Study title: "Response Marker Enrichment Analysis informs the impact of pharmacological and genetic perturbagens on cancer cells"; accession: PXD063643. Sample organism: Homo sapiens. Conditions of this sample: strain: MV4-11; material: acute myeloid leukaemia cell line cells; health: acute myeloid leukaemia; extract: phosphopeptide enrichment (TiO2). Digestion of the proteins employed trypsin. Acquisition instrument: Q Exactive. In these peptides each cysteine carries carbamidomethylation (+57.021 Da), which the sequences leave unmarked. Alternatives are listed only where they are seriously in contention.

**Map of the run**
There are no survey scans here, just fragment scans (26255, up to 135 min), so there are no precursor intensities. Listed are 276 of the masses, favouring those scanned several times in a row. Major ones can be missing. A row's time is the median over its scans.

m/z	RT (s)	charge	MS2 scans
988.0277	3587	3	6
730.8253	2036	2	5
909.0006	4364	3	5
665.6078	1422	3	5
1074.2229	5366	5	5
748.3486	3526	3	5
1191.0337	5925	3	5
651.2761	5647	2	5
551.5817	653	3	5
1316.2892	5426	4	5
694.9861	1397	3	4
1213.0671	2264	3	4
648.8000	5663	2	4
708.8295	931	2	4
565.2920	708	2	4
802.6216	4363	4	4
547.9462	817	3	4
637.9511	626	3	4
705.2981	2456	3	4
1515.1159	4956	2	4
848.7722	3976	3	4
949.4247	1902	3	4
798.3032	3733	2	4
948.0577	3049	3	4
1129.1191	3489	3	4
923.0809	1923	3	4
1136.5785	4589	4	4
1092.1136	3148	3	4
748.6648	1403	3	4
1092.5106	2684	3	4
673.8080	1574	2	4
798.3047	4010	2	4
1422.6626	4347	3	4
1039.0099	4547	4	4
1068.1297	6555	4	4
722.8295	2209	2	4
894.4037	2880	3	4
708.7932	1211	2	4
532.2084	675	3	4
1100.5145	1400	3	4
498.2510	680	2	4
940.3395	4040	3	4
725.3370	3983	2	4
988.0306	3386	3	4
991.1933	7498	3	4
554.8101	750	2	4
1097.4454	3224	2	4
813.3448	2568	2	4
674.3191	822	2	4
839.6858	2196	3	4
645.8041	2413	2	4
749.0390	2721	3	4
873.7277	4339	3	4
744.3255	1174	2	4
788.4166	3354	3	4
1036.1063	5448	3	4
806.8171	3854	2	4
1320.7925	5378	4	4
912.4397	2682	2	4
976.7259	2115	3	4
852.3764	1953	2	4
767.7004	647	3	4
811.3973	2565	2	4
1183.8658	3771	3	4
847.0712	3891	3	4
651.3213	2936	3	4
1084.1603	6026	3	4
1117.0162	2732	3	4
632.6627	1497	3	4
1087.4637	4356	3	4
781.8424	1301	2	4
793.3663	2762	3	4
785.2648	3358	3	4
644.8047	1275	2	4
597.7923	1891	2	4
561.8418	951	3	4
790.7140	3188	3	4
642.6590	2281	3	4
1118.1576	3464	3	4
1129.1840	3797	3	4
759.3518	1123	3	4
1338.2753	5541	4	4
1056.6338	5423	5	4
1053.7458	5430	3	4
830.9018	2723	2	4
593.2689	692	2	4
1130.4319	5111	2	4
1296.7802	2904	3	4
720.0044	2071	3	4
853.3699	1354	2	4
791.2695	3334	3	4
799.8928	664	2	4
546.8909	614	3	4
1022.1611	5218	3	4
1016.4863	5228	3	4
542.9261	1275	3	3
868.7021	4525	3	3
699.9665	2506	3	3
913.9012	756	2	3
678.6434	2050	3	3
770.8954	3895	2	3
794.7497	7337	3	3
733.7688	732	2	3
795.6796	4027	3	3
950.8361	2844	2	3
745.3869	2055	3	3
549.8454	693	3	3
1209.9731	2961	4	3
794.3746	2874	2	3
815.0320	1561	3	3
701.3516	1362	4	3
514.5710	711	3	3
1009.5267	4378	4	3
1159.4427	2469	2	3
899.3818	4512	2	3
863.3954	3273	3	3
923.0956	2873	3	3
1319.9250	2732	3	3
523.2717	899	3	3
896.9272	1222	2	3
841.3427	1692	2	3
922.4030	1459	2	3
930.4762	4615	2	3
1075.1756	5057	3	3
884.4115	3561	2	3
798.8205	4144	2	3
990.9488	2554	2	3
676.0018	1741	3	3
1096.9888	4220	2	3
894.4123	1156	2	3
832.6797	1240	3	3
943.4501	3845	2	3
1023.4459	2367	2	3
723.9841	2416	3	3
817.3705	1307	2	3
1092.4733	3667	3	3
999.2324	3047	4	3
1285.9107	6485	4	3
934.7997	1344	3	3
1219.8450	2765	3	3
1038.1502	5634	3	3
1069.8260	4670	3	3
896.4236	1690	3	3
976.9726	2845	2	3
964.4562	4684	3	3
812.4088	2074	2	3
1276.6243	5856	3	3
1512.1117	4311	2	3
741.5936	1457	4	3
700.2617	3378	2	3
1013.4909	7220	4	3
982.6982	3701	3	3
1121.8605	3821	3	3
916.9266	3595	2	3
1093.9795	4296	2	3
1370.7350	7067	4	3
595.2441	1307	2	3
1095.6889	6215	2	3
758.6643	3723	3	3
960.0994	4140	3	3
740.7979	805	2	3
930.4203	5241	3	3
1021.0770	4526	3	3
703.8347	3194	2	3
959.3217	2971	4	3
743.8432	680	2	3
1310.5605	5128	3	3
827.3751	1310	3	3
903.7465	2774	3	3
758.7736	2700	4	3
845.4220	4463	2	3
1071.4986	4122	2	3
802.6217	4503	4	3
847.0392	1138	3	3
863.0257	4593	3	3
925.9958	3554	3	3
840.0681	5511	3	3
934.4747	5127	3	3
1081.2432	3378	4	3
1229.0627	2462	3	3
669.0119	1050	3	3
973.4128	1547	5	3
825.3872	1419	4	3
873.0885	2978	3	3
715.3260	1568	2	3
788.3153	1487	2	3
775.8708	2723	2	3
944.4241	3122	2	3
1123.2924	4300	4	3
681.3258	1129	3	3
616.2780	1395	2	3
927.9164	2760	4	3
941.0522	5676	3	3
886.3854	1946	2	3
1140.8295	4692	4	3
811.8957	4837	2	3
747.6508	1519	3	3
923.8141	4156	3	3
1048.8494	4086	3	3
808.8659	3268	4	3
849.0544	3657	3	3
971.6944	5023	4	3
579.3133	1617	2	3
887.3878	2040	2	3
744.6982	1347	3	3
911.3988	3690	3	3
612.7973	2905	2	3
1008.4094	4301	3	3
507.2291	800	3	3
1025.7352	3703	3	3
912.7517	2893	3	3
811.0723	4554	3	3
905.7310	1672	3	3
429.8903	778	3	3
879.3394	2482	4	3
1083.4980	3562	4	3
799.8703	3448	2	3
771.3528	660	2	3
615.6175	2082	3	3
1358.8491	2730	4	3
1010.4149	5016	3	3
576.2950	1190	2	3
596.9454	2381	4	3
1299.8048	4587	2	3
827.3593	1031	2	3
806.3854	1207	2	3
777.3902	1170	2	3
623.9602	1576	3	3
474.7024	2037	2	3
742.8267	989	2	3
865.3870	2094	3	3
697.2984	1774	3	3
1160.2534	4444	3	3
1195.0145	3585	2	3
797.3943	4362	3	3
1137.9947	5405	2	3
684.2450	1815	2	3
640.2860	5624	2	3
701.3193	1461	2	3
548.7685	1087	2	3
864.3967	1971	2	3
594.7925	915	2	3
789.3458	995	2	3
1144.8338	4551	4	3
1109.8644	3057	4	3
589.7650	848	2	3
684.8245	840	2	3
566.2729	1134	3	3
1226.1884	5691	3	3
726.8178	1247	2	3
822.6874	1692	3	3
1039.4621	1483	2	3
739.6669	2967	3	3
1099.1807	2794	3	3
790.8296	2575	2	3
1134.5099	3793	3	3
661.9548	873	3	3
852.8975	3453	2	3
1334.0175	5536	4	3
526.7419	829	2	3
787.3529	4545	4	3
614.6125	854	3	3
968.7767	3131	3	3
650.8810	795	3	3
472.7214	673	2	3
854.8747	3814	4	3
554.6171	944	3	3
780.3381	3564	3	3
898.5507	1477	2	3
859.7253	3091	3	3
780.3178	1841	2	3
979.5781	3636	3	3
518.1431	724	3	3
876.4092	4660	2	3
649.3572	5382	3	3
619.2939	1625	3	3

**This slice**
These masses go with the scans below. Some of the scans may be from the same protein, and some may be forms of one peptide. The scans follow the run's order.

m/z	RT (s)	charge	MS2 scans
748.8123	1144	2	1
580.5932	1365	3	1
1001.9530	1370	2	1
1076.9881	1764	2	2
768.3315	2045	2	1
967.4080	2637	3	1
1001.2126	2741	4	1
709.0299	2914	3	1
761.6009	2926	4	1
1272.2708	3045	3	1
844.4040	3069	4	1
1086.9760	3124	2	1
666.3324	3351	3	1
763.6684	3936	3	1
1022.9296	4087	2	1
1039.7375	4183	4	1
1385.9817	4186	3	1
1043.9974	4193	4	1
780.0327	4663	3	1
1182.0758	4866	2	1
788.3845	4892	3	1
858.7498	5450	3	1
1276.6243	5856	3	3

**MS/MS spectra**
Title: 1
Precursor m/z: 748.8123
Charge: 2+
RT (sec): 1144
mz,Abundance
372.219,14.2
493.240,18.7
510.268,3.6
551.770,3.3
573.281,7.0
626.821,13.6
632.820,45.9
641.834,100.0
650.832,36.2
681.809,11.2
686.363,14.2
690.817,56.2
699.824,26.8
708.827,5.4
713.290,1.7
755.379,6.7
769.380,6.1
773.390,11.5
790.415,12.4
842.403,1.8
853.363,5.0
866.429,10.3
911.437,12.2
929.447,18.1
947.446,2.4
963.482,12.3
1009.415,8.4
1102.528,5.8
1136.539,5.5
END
Peaks accounted for:
* 372.219 = y3
* 573.281 = b5-H3PO4
* 686.363 = b6-H3PO4
* 699.824 = p-H3PO4++
* 713.290 = y6
* 773.390 = b7-H3PO4
* 853.363 = b7-H2O
Best hit: RYPSS(ph)ISSS(ph)PQK
Assignment confidence: low, 40%
Lower-ranked matches: RYPS(ph)SISSS(ph)PQK, very low, 25%; RYPSS(ph)ISS(ph)SPQK, very low, 10%; RYPS(ph)SISS(ph)SPQK, very low, 5%
Protein: Ubiquitin-associated protein 2-like (UBAP2L, Q14157), if the peptide is right

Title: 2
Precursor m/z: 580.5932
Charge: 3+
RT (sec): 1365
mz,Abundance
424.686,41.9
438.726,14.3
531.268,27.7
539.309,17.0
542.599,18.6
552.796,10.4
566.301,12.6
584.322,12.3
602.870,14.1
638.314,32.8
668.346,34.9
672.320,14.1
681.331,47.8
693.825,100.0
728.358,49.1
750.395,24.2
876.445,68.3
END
Peaks accounted for:
* 438.726 = y7++
* 539.309 = y4
* 638.314 = y11++
* 668.346 = y5
* 728.358 = y13-H3PO4++
* 876.445 = y7
Best hit: WPT(ph)GDNIHAEHQVR
Assignment confidence: fairly high, 90%
Protein: Pumilio homolog 1 (PUM1, Q14671)

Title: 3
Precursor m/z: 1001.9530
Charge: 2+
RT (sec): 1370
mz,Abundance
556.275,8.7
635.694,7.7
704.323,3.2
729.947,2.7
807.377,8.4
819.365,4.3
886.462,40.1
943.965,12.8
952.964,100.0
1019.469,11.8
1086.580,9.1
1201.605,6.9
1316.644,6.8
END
Peaks accounted for:
* 556.275 = internal PSGGEK
* 704.323 = b6-H3PO4
* 807.377 = y16-H3PO4++
* 819.365 = b7-H3PO4
* 886.462 = y9
* 952.964 = p-H3PO4++
* 1019.469 = b9-H3PO4
* 1086.580 = y11
* 1201.605 = y12
* 1316.644 = y13
Best hit: KYS(ph)EVDDSLPSGGEKPSK
Assignment confidence: fairly high, 90%
Protein: CTD small phosphatase-like protein 2 (CTDSPL2, Q05D32)

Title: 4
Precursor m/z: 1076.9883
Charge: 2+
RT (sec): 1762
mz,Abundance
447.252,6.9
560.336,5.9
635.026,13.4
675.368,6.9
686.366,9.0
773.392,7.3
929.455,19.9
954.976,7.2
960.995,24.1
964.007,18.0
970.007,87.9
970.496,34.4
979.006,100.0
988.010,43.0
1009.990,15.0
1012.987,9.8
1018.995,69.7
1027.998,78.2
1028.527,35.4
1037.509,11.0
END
Peaks accounted for:
* 447.252 = y4
* 560.336 = y5
* 675.368 = y6
* 686.366 = b6-H3PO4
* 773.392 = b7-H3PO4
* 1027.998 = p-H3PO4++
Best hit: RYPSS(ph)ISS(ph)SPQKDLTQAK
Assignment confidence: very low, 15%
Lower-ranked matches: RYPS(ph)SISS(ph)SPQKDLTQAK, very low, 15%; RYPS(ph)SISSS(ph)PQKDLTQAK, very low, 10%; RYPSSIS(ph)S(ph)SPQKDLTQAK, very low, 10%
Protein: Ubiquitin-associated protein 2-like (UBAP2L, Q14157), if the peptide is right

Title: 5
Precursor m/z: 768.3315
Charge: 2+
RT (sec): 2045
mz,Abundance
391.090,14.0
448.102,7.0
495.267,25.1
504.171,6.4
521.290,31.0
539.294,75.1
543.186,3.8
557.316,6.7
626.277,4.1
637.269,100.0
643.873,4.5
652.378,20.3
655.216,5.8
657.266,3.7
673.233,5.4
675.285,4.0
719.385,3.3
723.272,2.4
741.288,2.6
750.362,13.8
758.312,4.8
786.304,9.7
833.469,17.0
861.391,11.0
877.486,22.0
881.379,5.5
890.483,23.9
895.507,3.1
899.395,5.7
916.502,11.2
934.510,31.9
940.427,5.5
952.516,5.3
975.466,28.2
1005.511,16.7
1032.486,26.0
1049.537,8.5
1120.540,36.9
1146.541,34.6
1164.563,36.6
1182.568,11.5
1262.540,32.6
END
Peaks accounted for:
* 391.090 = internal CDD
* 504.171 = b4
* 539.294 = y5-H3PO4
* 543.186 = b5-H2O
* 637.269 = y5
* 652.378 = y6-H3PO4
* 750.362 = y6
* 758.312 = a7
* 786.304 = b7
* 861.391 = y7-NH3
* 877.486 = y8-H3PO4
* 881.379 = b8-H2O
* 899.395 = b8
* 934.510 = y9-H3PO4
* 975.466 = y8
* 1032.486 = y9
* 1049.537 = y10-H3PO4
* 1164.563 = y11-H3PO4
* 1262.540 = y11
Best hit: LCDDGPQLPTS(ph)PR
Assignment confidence: medium, 80%
Lower-ranked matches: LCDDGPQLPT(ph)SPR, very low, 15%
Protein: Vinexin (SORBS3, O60504)

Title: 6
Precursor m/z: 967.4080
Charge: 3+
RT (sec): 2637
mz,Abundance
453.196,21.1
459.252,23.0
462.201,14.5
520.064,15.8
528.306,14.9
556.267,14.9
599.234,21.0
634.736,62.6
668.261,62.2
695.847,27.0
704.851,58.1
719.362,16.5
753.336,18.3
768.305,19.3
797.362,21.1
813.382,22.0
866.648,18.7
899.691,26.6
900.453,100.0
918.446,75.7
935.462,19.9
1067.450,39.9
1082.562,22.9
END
Peaks accounted for:
* 459.252 = y4
* 462.201 = b10-H3PO4++
* 599.234 = b6
* 668.261 = b7-H3PO4
* 753.336 = y13++
* 900.453 = y8
* 1067.450 = y9
* 1082.562 = y10-H3PO4
Best hit: SHSESAS(ph)PSALSSSPNNLS(ph)PTGWSQPK
Assignment confidence: low, 60%
Lower-ranked matches: SHSESASPSALSSS(ph)PNNLS(ph)PTGWSQPK, very low, 10%; S(ph)HSESASPSALSSSPNNLS(ph)PTGWSQPK, very low, 5%
Protein: RAF proto-oncogene serine/threonine-protein kinase (RAF1, P04049), if the peptide is right

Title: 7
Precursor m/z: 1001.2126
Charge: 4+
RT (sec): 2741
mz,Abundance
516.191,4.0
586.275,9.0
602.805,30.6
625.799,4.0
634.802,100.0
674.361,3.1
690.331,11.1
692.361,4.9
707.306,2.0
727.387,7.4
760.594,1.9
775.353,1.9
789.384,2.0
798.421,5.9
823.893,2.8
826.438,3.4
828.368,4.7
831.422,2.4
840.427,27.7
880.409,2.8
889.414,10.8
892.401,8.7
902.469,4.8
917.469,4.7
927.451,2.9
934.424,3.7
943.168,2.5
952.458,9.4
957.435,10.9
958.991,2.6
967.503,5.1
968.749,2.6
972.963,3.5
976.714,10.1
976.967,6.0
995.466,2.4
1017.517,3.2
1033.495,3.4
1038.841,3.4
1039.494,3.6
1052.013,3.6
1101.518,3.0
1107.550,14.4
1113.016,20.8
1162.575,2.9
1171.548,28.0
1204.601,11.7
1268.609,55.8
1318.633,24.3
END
Peaks accounted for:
* 516.191 = internal PSSDE
* 586.275 = y10++
* 602.805 = y11-CH4SO++
* 625.799 = y11-H2O++
* 634.802 = y11++
* 690.331 = y12-H2O++
* 707.306 = b6
* 727.387 = y6
* 798.421 = y7
* 840.427 = b15-H3PO4++
* 880.409 = b15-H2O++
* 889.414 = b15++
* 892.401 = y16++
* 917.469 = b17-H3PO4++
* 927.451 = y8
* 957.435 = b17-H2O++
* 976.714 = p-H3PO4++++
* 976.967 = p-H3PO4++++ isotope
* 1017.517 = b19-H3PO4++
* 1038.841 = y29+++
* 1101.518 = b20-NH3++
* 1107.550 = y10-CH4SO
* 1113.016 = y21++
* 1171.548 = y10
* 1204.601 = y11-CH4SO
* 1268.609 = y11
* 1318.633 = b25-H3PO4++
Best hit: NS(ph)PVTKT(ph)PPRDLPTIPGVTSPSSDEPPM(ox)EASQSHLR
Assignment confidence: medium, 70%
Lower-ranked matches: NS(ph)PVT(ph)KTPPRDLPTIPGVTSPSSDEPPM(ox)EASQSHLR, very low, 5%; NSPVT(ph)KT(ph)PPRDLPTIPGVTSPSSDEPPM(ox)EASQSHLR, very low, 5%; NS(ph)PVTKTPPRDLPT(ph)IPGVTSPSSDEPPM(ox)EASQSHLR, very low, 5%
Protein: Eukaryotic translation initiation factor 4E-binding protein 1 (EIF4EBP1, Q13541)

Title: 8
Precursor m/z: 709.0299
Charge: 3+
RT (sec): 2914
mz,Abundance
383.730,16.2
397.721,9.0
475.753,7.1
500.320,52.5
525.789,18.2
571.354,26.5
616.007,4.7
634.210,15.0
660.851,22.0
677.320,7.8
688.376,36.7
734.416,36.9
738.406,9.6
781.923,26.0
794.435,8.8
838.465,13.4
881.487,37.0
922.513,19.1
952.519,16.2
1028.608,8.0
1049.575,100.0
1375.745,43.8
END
Peaks accounted for:
* 500.320 = y4
* 571.354 = y5
* 688.376 = y13-H3PO4++
* 734.416 = y6
* 838.465 = b9
* 881.487 = y7
* 952.519 = y8
* 1049.575 = y9
* 1375.745 = y13-H3PO4
Best hit: PSPAISVSVS(ph)APAFYAPQKK
Assignment confidence: fairly high, 85%
Protein: Zyxin (ZYX, Q15942)

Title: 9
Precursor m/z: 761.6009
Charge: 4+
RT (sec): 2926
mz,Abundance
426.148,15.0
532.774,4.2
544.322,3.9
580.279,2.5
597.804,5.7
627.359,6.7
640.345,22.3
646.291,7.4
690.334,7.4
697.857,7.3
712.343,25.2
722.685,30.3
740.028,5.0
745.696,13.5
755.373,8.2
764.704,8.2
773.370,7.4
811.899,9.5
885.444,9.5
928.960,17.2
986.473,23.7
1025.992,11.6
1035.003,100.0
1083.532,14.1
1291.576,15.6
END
Peaks accounted for:
* 640.345 = y10++
* 690.334 = y17+++
* 697.857 = y11++
* 722.685 = y18+++
* 755.373 = y12++
* 811.899 = y13++
* 885.444 = y14++
* 928.960 = y15++
* 986.473 = y16++
* 1025.992 = y17-H2O++
* 1035.003 = y17++
* 1083.532 = y18++
Best hit: DFYLATS(ph)PPDSFLDDHHLTRPHPER
Assignment confidence: low, 55%
Lower-ranked matches: DFY(ph)LATSPPDSFLDDHHLTRPHPER, very low, 20%; DFYLAT(ph)SPPDSFLDDHHLTRPHPER, very low, 10%
Protein: 5'-AMP-activated protein kinase catalytic subunit alpha-1 (PRKAA1, Q13131)

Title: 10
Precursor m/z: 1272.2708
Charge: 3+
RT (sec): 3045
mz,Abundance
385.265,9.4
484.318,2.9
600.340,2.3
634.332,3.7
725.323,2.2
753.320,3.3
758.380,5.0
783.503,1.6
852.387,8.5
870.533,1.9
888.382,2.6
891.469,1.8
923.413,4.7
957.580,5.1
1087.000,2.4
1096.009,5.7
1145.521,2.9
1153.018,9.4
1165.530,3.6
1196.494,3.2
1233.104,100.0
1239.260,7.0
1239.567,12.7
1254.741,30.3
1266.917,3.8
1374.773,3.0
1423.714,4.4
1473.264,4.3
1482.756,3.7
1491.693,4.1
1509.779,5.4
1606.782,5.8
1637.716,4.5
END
Peaks accounted for:
* 484.318 = y4
* 725.323 = a7
* 753.320 = b7
* 783.503 = y7
* 852.387 = b8
* 870.533 = y8
* 923.413 = b9
* 957.580 = y9
* 1087.000 = b21-NH3++
* 1153.018 = b22++
* 1254.741 = y12
* 1491.693 = b15-NH3
* 1606.782 = y15-NH3
* 1637.716 = b16
Best hit: NTAAEEHVAQGDATLEHSTNLDSS(ph)PSLSSVTVVPLR via the M+2 peak
Assignment confidence: medium, 75%
Lower-ranked matches: NTAAEEHVAQGDATLEHSTNLDS(ph)SPSLSSVTVVPLR via the M+2 peak, very low, 10%
Protein: Biorientation of chromosomes in cell division protein 1-like 1 (BOD1L1, Q8NFC6)

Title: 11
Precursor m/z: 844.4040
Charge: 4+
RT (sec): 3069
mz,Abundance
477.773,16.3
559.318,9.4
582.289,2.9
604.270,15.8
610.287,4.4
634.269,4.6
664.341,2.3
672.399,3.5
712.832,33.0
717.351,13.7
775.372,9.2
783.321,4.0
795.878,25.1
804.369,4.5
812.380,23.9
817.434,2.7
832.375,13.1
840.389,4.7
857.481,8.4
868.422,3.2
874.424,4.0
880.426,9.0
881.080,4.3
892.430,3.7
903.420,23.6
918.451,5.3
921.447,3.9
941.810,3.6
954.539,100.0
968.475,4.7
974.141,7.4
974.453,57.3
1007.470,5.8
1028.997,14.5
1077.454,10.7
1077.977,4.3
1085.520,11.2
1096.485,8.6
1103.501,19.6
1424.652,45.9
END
Peaks accounted for: none made
Best hit: no peptide assigned

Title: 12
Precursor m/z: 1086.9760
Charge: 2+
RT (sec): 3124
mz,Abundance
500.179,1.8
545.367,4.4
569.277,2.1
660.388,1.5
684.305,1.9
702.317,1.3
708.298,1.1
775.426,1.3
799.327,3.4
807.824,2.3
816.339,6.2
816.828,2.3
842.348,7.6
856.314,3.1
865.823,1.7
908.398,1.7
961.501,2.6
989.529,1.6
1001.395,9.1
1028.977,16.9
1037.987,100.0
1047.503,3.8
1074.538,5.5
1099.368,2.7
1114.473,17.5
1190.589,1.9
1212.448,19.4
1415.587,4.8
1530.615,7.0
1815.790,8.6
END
Peaks accounted for:
* 545.367 = y5
* 569.277 = b6-H2O
* 660.388 = y6
* 684.305 = b7-H2O
* 702.317 = b7
* 708.298 = b13-H3PO4++
* 775.426 = y7
* 799.327 = b8-H2O
* 816.339 = b15-H3PO4++
* 856.314 = b15-H2O++
* 908.398 = b17-H3PO4++
* 961.501 = y8
* 1001.395 = b10-H3PO4
* 1037.987 = p-H3PO4++
* 1099.368 = b10
* 1114.473 = b11-H3PO4
* 1212.448 = b11
* 1415.587 = b13-H3PO4
* 1530.615 = b14-H3PO4
* 1815.790 = b17-H3PO4
Best hit: RGTGQSDDS(ph)DIWDDTALIK
Assignment confidence: low, 55%
Lower-ranked matches: RGTGQS(ph)DDSDIWDDTALIK, very low, 25%; RGT(ph)GQSDDSDIWDDTALIK, very low, 5%
Protein: Survival motor neuron protein (SMN1, Q16637)

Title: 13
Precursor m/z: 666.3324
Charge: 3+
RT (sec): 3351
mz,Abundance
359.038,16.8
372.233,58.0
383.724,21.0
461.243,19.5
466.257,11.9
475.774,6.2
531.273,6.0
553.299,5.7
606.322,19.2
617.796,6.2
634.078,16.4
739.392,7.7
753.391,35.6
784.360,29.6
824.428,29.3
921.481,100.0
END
Against scan 8, this peptide measures about 128.09 Da lighter. Shifted by that mass: scan 8's y6 to 606.322 (y5 here), y7 to 753.391 (y6 here), y8 to 824.428 (y7 here), y9 to 921.481 (y8 here).
Peaks accounted for:
* 461.243 = y8++
* 531.273 = y10-H3PO4++
* 553.299 = b6
* 606.322 = y5
* 739.392 = b8
* 753.391 = y6
* 824.428 = y7
* 921.481 = y8
Best hit: PSPAISVSVS(ph)APAFYAPQK
Assignment confidence: medium, 80%
Lower-ranked matches: PSPAISVS(ph)VSAPAFYAPQK, very low, 10%
Protein: Zyxin (ZYX, Q15942)

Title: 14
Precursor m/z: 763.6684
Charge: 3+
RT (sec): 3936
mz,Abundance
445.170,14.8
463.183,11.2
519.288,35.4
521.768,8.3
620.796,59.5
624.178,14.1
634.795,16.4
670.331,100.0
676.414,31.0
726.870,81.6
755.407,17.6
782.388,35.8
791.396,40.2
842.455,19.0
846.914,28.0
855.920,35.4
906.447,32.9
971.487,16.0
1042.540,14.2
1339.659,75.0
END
Peaks accounted for:
* 463.183 = b4-H2O
* 519.288 = y5
* 521.768 = y10++
* 620.796 = y12-H3PO4++
* 670.331 = y13-H3PO4++
* 726.870 = y14-H3PO4++
* 755.407 = y7
* 791.396 = y15-H3PO4++
* 842.455 = y8
* 855.920 = y16-H3PO4++
* 906.447 = y17-H3PO4++
* 971.487 = y9
* 1042.540 = y10
* 1339.659 = y13-H3PO4
Best hit: ESYTEEIVS(ph)EAESHVSGISR
Assignment confidence: high, 99%
Protein: Deoxynucleotidyltransferase terminal-interacting protein 2 (DNTTIP2, Q5QJE6)

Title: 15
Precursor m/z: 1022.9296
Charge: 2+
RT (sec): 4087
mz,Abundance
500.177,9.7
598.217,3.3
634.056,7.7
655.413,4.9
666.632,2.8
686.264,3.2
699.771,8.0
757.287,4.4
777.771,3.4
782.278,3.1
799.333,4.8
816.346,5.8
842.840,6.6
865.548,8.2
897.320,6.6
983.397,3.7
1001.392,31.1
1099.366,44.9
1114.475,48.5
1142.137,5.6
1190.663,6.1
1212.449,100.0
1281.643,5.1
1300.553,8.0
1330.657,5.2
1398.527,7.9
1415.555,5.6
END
Peaks accounted for:
* 598.217 = b11-NH3++
* 699.771 = b12++
* 757.287 = b13++
* 782.278 = b7
* 799.333 = b8-H3PO4
* 816.346 = b15-H3PO4++
* 897.320 = b8
* 1001.392 = b10-H3PO4
* 1099.366 = b10
* 1114.475 = b11-H3PO4
* 1212.449 = b11
* 1300.553 = b12-H3PO4
* 1398.527 = b12
* 1415.555 = b13-H3PO4
Best hit: RGTGQS(ph)DDSDIWDDTALI
Assignment confidence: low, 55%
Lower-ranked matches: RGT(ph)GQSDDSDIWDDTALI, very low, 35%
Protein: Survival motor neuron protein (SMN1, Q16637)

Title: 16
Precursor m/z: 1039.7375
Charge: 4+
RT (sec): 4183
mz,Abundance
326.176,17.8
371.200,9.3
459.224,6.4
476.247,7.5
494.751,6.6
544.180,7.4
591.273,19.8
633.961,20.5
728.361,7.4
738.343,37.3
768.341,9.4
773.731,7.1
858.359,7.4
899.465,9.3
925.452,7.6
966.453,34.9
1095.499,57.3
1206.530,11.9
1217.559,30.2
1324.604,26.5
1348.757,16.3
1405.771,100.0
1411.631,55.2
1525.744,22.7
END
Peaks accounted for:
* 459.224 = y4-NH3
* 476.247 = y4
* 591.273 = y5
* 738.343 = y6
* 925.452 = y16++
* 966.453 = y8
* 1095.499 = y9
* 1206.530 = y10-NH3
* 1324.604 = y11
* 1411.631 = y12
Best hit: EQLSAQELMESGLQIQKS(ph)PEPEVLSTQEDLFDQSNK
Assignment confidence: low, 40%
Lower-ranked matches: EQLSAQELMES(ph)GLQIQKSPEPEVLSTQEDLFDQSNK, very low, 10%; EQLS(ph)AQELMESGLQIQKSPEPEVLSTQEDLFDQSNK, very low, 10%
Protein: TP53-binding protein 1 (TP53BP1, Q12888), if the peptide is right

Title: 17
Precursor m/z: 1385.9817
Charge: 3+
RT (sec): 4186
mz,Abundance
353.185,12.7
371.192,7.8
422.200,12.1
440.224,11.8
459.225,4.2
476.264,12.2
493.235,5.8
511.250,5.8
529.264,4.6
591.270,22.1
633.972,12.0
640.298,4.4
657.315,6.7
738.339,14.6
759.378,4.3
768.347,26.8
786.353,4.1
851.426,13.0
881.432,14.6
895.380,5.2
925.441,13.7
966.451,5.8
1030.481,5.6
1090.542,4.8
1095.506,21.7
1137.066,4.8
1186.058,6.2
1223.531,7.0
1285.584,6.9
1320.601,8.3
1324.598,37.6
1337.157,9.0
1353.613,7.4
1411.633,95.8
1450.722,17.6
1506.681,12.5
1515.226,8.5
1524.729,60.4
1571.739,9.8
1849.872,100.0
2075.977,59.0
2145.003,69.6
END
Peaks accounted for:
* 353.185 = b3-H2O
* 371.192 = b3
* 459.225 = y4-NH3
* 511.250 = b5-H2O
* 529.264 = b5
* 591.270 = y5
* 640.298 = b6-NH3
* 657.315 = b6
* 738.339 = y6
* 768.347 = b7-H2O
* 786.353 = b7
* 851.426 = y7
* 881.432 = b8-H2O
* 925.441 = y16++
* 966.451 = y8
* 1030.481 = b9
* 1095.506 = y9
* 1137.066 = y20-H3PO4++
* 1186.058 = y20++
* 1223.531 = y10
* 1285.584 = b12-H2O
* 1324.598 = y11
* 1411.633 = y12
* 1506.681 = y13-H2O
* 1524.729 = y13
* 1849.872 = y16
* 2075.977 = y18
* 2145.003 = y19-H3PO4
Best hit: EQLSAQELMESGLQIQKS(ph)PEPEVLSTQEDLFDQSNK
Assignment confidence: medium, 75%
Lower-ranked matches: EQLSAQELMES(ph)GLQIQKSPEPEVLSTQEDLFDQSNK, very low, 25%
Protein: TP53-binding protein 1 (TP53BP1, Q12888)

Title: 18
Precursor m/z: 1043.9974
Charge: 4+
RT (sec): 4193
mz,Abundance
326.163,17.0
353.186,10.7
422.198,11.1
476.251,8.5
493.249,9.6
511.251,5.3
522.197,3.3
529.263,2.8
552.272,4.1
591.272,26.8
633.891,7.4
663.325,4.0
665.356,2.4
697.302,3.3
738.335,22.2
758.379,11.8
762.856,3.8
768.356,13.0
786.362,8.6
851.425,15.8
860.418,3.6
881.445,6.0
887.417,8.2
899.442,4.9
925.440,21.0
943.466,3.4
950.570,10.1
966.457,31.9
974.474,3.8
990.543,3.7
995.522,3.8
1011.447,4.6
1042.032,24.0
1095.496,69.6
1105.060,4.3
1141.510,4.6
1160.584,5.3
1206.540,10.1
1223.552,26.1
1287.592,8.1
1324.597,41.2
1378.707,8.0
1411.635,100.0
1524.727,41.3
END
Peaks accounted for:
* 353.186 = b3-H2O
* 476.251 = y4
* 511.251 = b5-H2O
* 522.197 = internal KS(ph)PE
* 529.263 = b5
* 591.272 = y5
* 697.302 = y12-H2O++
* 738.335 = y6
* 762.856 = y13++
* 768.356 = b7-H2O
* 786.362 = b7
* 851.425 = y7
* 881.445 = b8-H2O
* 899.442 = b8
* 925.440 = y16++
* 966.457 = y8
* 1095.496 = y9
* 1206.540 = y10-NH3
* 1223.552 = y10
* 1324.597 = y11
* 1411.635 = y12
* 1524.727 = y13
Best hit: EQLSAQELM(ox)ESGLQIQKS(ph)PEPEVLSTQEDLFDQSNK via the M+1 peak
Assignment confidence: medium, 70%
Lower-ranked matches: EQLSAQELM(ox)ES(ph)GLQIQKSPEPEVLSTQEDLFDQSNK via the M+1 peak, very low, 15%
Protein: TP53-binding protein 1 (TP53BP1, Q12888)

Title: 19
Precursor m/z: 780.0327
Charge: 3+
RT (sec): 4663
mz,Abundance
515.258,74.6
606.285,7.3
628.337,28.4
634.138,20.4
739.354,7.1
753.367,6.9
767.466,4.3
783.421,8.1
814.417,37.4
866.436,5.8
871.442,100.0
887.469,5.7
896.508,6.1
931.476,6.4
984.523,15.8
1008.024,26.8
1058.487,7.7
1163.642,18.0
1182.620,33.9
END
Peaks accounted for:
* 515.258 = y4
* 628.337 = y5
* 739.354 = b8-H3PO4
* 814.417 = y6
* 871.442 = y7
* 984.523 = y8
* 1058.487 = b11-H3PO4
* 1182.620 = y10
Best hit: GDLS(ph)PSSLTSMPTLGWLPENR
Assignment confidence: low, 50%
Lower-ranked matches: GDLSPSSLTS(ph)MPTLGWLPENR, very low, 15%; GDLSPS(ph)SLTSMPTLGWLPENR, very low, 10%; GDLSPSS(ph)LTSMPTLGWLPENR, very low, 10%
Protein: Microtubule organization protein AKNA (AKNA, Q7Z591)

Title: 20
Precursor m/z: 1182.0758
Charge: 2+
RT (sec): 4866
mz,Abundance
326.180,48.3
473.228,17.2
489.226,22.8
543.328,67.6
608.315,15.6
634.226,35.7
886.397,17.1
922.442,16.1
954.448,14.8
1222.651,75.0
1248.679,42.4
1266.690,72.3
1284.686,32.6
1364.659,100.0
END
Peaks accounted for:
* 543.328 = y5
* 886.397 = b7
* 922.442 = y8
* 1266.690 = y12-H3PO4
* 1364.659 = y12
Best hit: FPLDYYSIPFPTPTT(ph)PLTGR
Assignment confidence: low, 50%
Lower-ranked matches: FPLDYYSIPFPTPT(ph)TPLTGR, very low, 10%
Protein: Ubiquitin-associated protein 2-like (UBAP2L, Q14157), if the peptide is right

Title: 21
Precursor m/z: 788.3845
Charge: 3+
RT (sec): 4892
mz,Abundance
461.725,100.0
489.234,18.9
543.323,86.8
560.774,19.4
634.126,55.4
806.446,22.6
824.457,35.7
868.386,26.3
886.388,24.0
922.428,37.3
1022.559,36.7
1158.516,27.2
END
Peaks accounted for:
* 461.725 = y8++
* 489.234 = internal PLDY
* 543.323 = y5
* 560.774 = y10++
* 824.457 = y8-H3PO4
* 868.386 = b7-H2O
* 886.388 = b7
* 922.428 = y8
* 1022.559 = y10-H3PO4
Best hit: FPLDYYSIPFPTPTT(ph)PLTGR
Assignment confidence: low, 45%
Lower-ranked matches: FPLDYYSIPFPTPT(ph)TPLTGR, very low, 15%
Protein: Ubiquitin-associated protein 2-like (UBAP2L, Q14157), if the peptide is right

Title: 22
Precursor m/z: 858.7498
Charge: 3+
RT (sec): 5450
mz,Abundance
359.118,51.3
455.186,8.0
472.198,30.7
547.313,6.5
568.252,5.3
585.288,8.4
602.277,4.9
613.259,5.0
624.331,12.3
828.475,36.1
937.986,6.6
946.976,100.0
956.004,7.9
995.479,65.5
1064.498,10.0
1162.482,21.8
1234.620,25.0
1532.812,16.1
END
Peaks accounted for:
* 359.118 = b3
* 455.186 = b4-NH3
* 472.198 = b4
* 547.313 = y5
* 568.252 = b5-NH3
* 585.288 = b5
* 828.475 = y8
* 995.479 = y19++
* 1234.620 = y12
Best hit: DNELLPPPS(ph)PSLGSFDPLAELTGK
Assignment confidence: medium, 70%
Lower-ranked matches: DNELLPPPSPS(ph)LGSFDPLAELTGK, very low, 20%
Protein: TNFAIP3-interacting protein 1 (TNIP1, Q15025)

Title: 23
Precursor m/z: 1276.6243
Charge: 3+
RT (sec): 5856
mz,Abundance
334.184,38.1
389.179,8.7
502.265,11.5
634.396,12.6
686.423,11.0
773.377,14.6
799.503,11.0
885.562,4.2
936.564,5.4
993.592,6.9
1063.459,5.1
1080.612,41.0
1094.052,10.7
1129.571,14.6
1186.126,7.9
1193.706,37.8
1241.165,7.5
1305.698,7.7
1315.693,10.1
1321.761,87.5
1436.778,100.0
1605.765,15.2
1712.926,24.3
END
Peaks accounted for:
* 502.265 = b5-H2O
* 686.423 = y6
* 773.377 = b8-H2O
* 799.503 = y7
* 936.564 = y8
* 993.592 = y9
* 1080.612 = y10
* 1193.706 = y11
* 1321.761 = y13
* 1436.778 = y14
* 1712.926 = y16
Best hit: GYLVSVDGYMNMQLANTEEYIDGALSGHLGEVLIR
Assignment confidence: fairly high, 90%
Protein: Small nuclear ribonucleoprotein F (SNRPF, P62306)

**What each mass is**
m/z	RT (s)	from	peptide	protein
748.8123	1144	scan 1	RYPSS(ph)ISSS(ph)PQK (only a guess)	UBAP2L, if the peptide is right
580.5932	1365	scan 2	WPT(ph)GDNIHAEHQVR	PUM1
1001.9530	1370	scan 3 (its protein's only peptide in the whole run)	KYS(ph)EVDDSLPSGGEKPSK	CTDSPL2 (rests on one peptide)
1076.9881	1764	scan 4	RYPSS(ph)ISS(ph)SPQKDLTQAK (only a guess)	UBAP2L, if the peptide is right
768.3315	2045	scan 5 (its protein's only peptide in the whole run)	LCDDGPQLPTS(ph)PR (site uncertain)	SORBS3 (rests on one peptide)
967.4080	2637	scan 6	SHSESAS(ph)PSALSSSPNNLS(ph)PTGWSQPK (uncertain)	RAF1, if the peptide is right
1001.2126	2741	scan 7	NS(ph)PVTKT(ph)PPRDLPTIPGVTSPSSDEPPM(ox)EASQSHLR (site uncertain)	EIF4EBP1
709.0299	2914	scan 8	PSPAISVSVS(ph)APAFYAPQKK	ZYX
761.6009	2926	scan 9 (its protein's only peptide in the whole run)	DFYLATS(ph)PPDSFLDDHHLTRPHPER (site uncertain)	PRKAA1 (rests on one peptide)
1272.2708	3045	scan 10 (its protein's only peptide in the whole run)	NTAAEEHVAQGDATLEHSTNLDSS(ph)PSLSSVTVVPLR via the M+2 peak (site uncertain)	BOD1L1 (rests on one peptide)
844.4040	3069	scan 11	no label	-
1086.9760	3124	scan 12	RGTGQSDDS(ph)DIWDDTALIK (site uncertain)	SMN1
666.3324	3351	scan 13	PSPAISVSVS(ph)APAFYAPQK (site uncertain)	ZYX
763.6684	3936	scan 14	ESYTEEIVS(ph)EAESHVSGISR	DNTTIP2
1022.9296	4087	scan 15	RGTGQS(ph)DDSDIWDDTALI (site uncertain)	SMN1
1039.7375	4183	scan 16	EQLSAQELMESGLQIQKS(ph)PEPEVLSTQEDLFDQSNK (only a guess)	TP53BP1, if the peptide is right
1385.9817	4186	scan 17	EQLSAQELMESGLQIQKS(ph)PEPEVLSTQEDLFDQSNK (site uncertain)	TP53BP1
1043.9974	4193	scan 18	EQLSAQELM(ox)ESGLQIQKS(ph)PEPEVLSTQEDLFDQSNK via the M+1 peak (site uncertain)	TP53BP1
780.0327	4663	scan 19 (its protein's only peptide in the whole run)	GDLS(ph)PSSLTSMPTLGWLPENR (site uncertain)	AKNA (rests on one peptide)
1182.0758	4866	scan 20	FPLDYYSIPFPTPTT(ph)PLTGR (only a guess)	UBAP2L, if the peptide is right
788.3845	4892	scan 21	FPLDYYSIPFPTPTT(ph)PLTGR (only a guess)	UBAP2L, if the peptide is right
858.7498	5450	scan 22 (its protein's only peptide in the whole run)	DNELLPPPS(ph)PSLGSFDPLAELTGK (site uncertain)	TNIP1 (rests on one peptide)
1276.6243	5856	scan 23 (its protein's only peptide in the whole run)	GYLVSVDGYMNMQLANTEEYIDGALSGHLGEVLIR	SNRPF (rests on one peptide)

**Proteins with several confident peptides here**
- Scans 8 and 13: 2 peptides of Zyxin (ZYX, Q15942). These scans cover residues 6-25 of its 572 residues.
- Scans 12 and 15: 2 peptides of Survival motor neuron protein (SMN1, Q16637). These scans cover residues 23-41 of its 294 residues.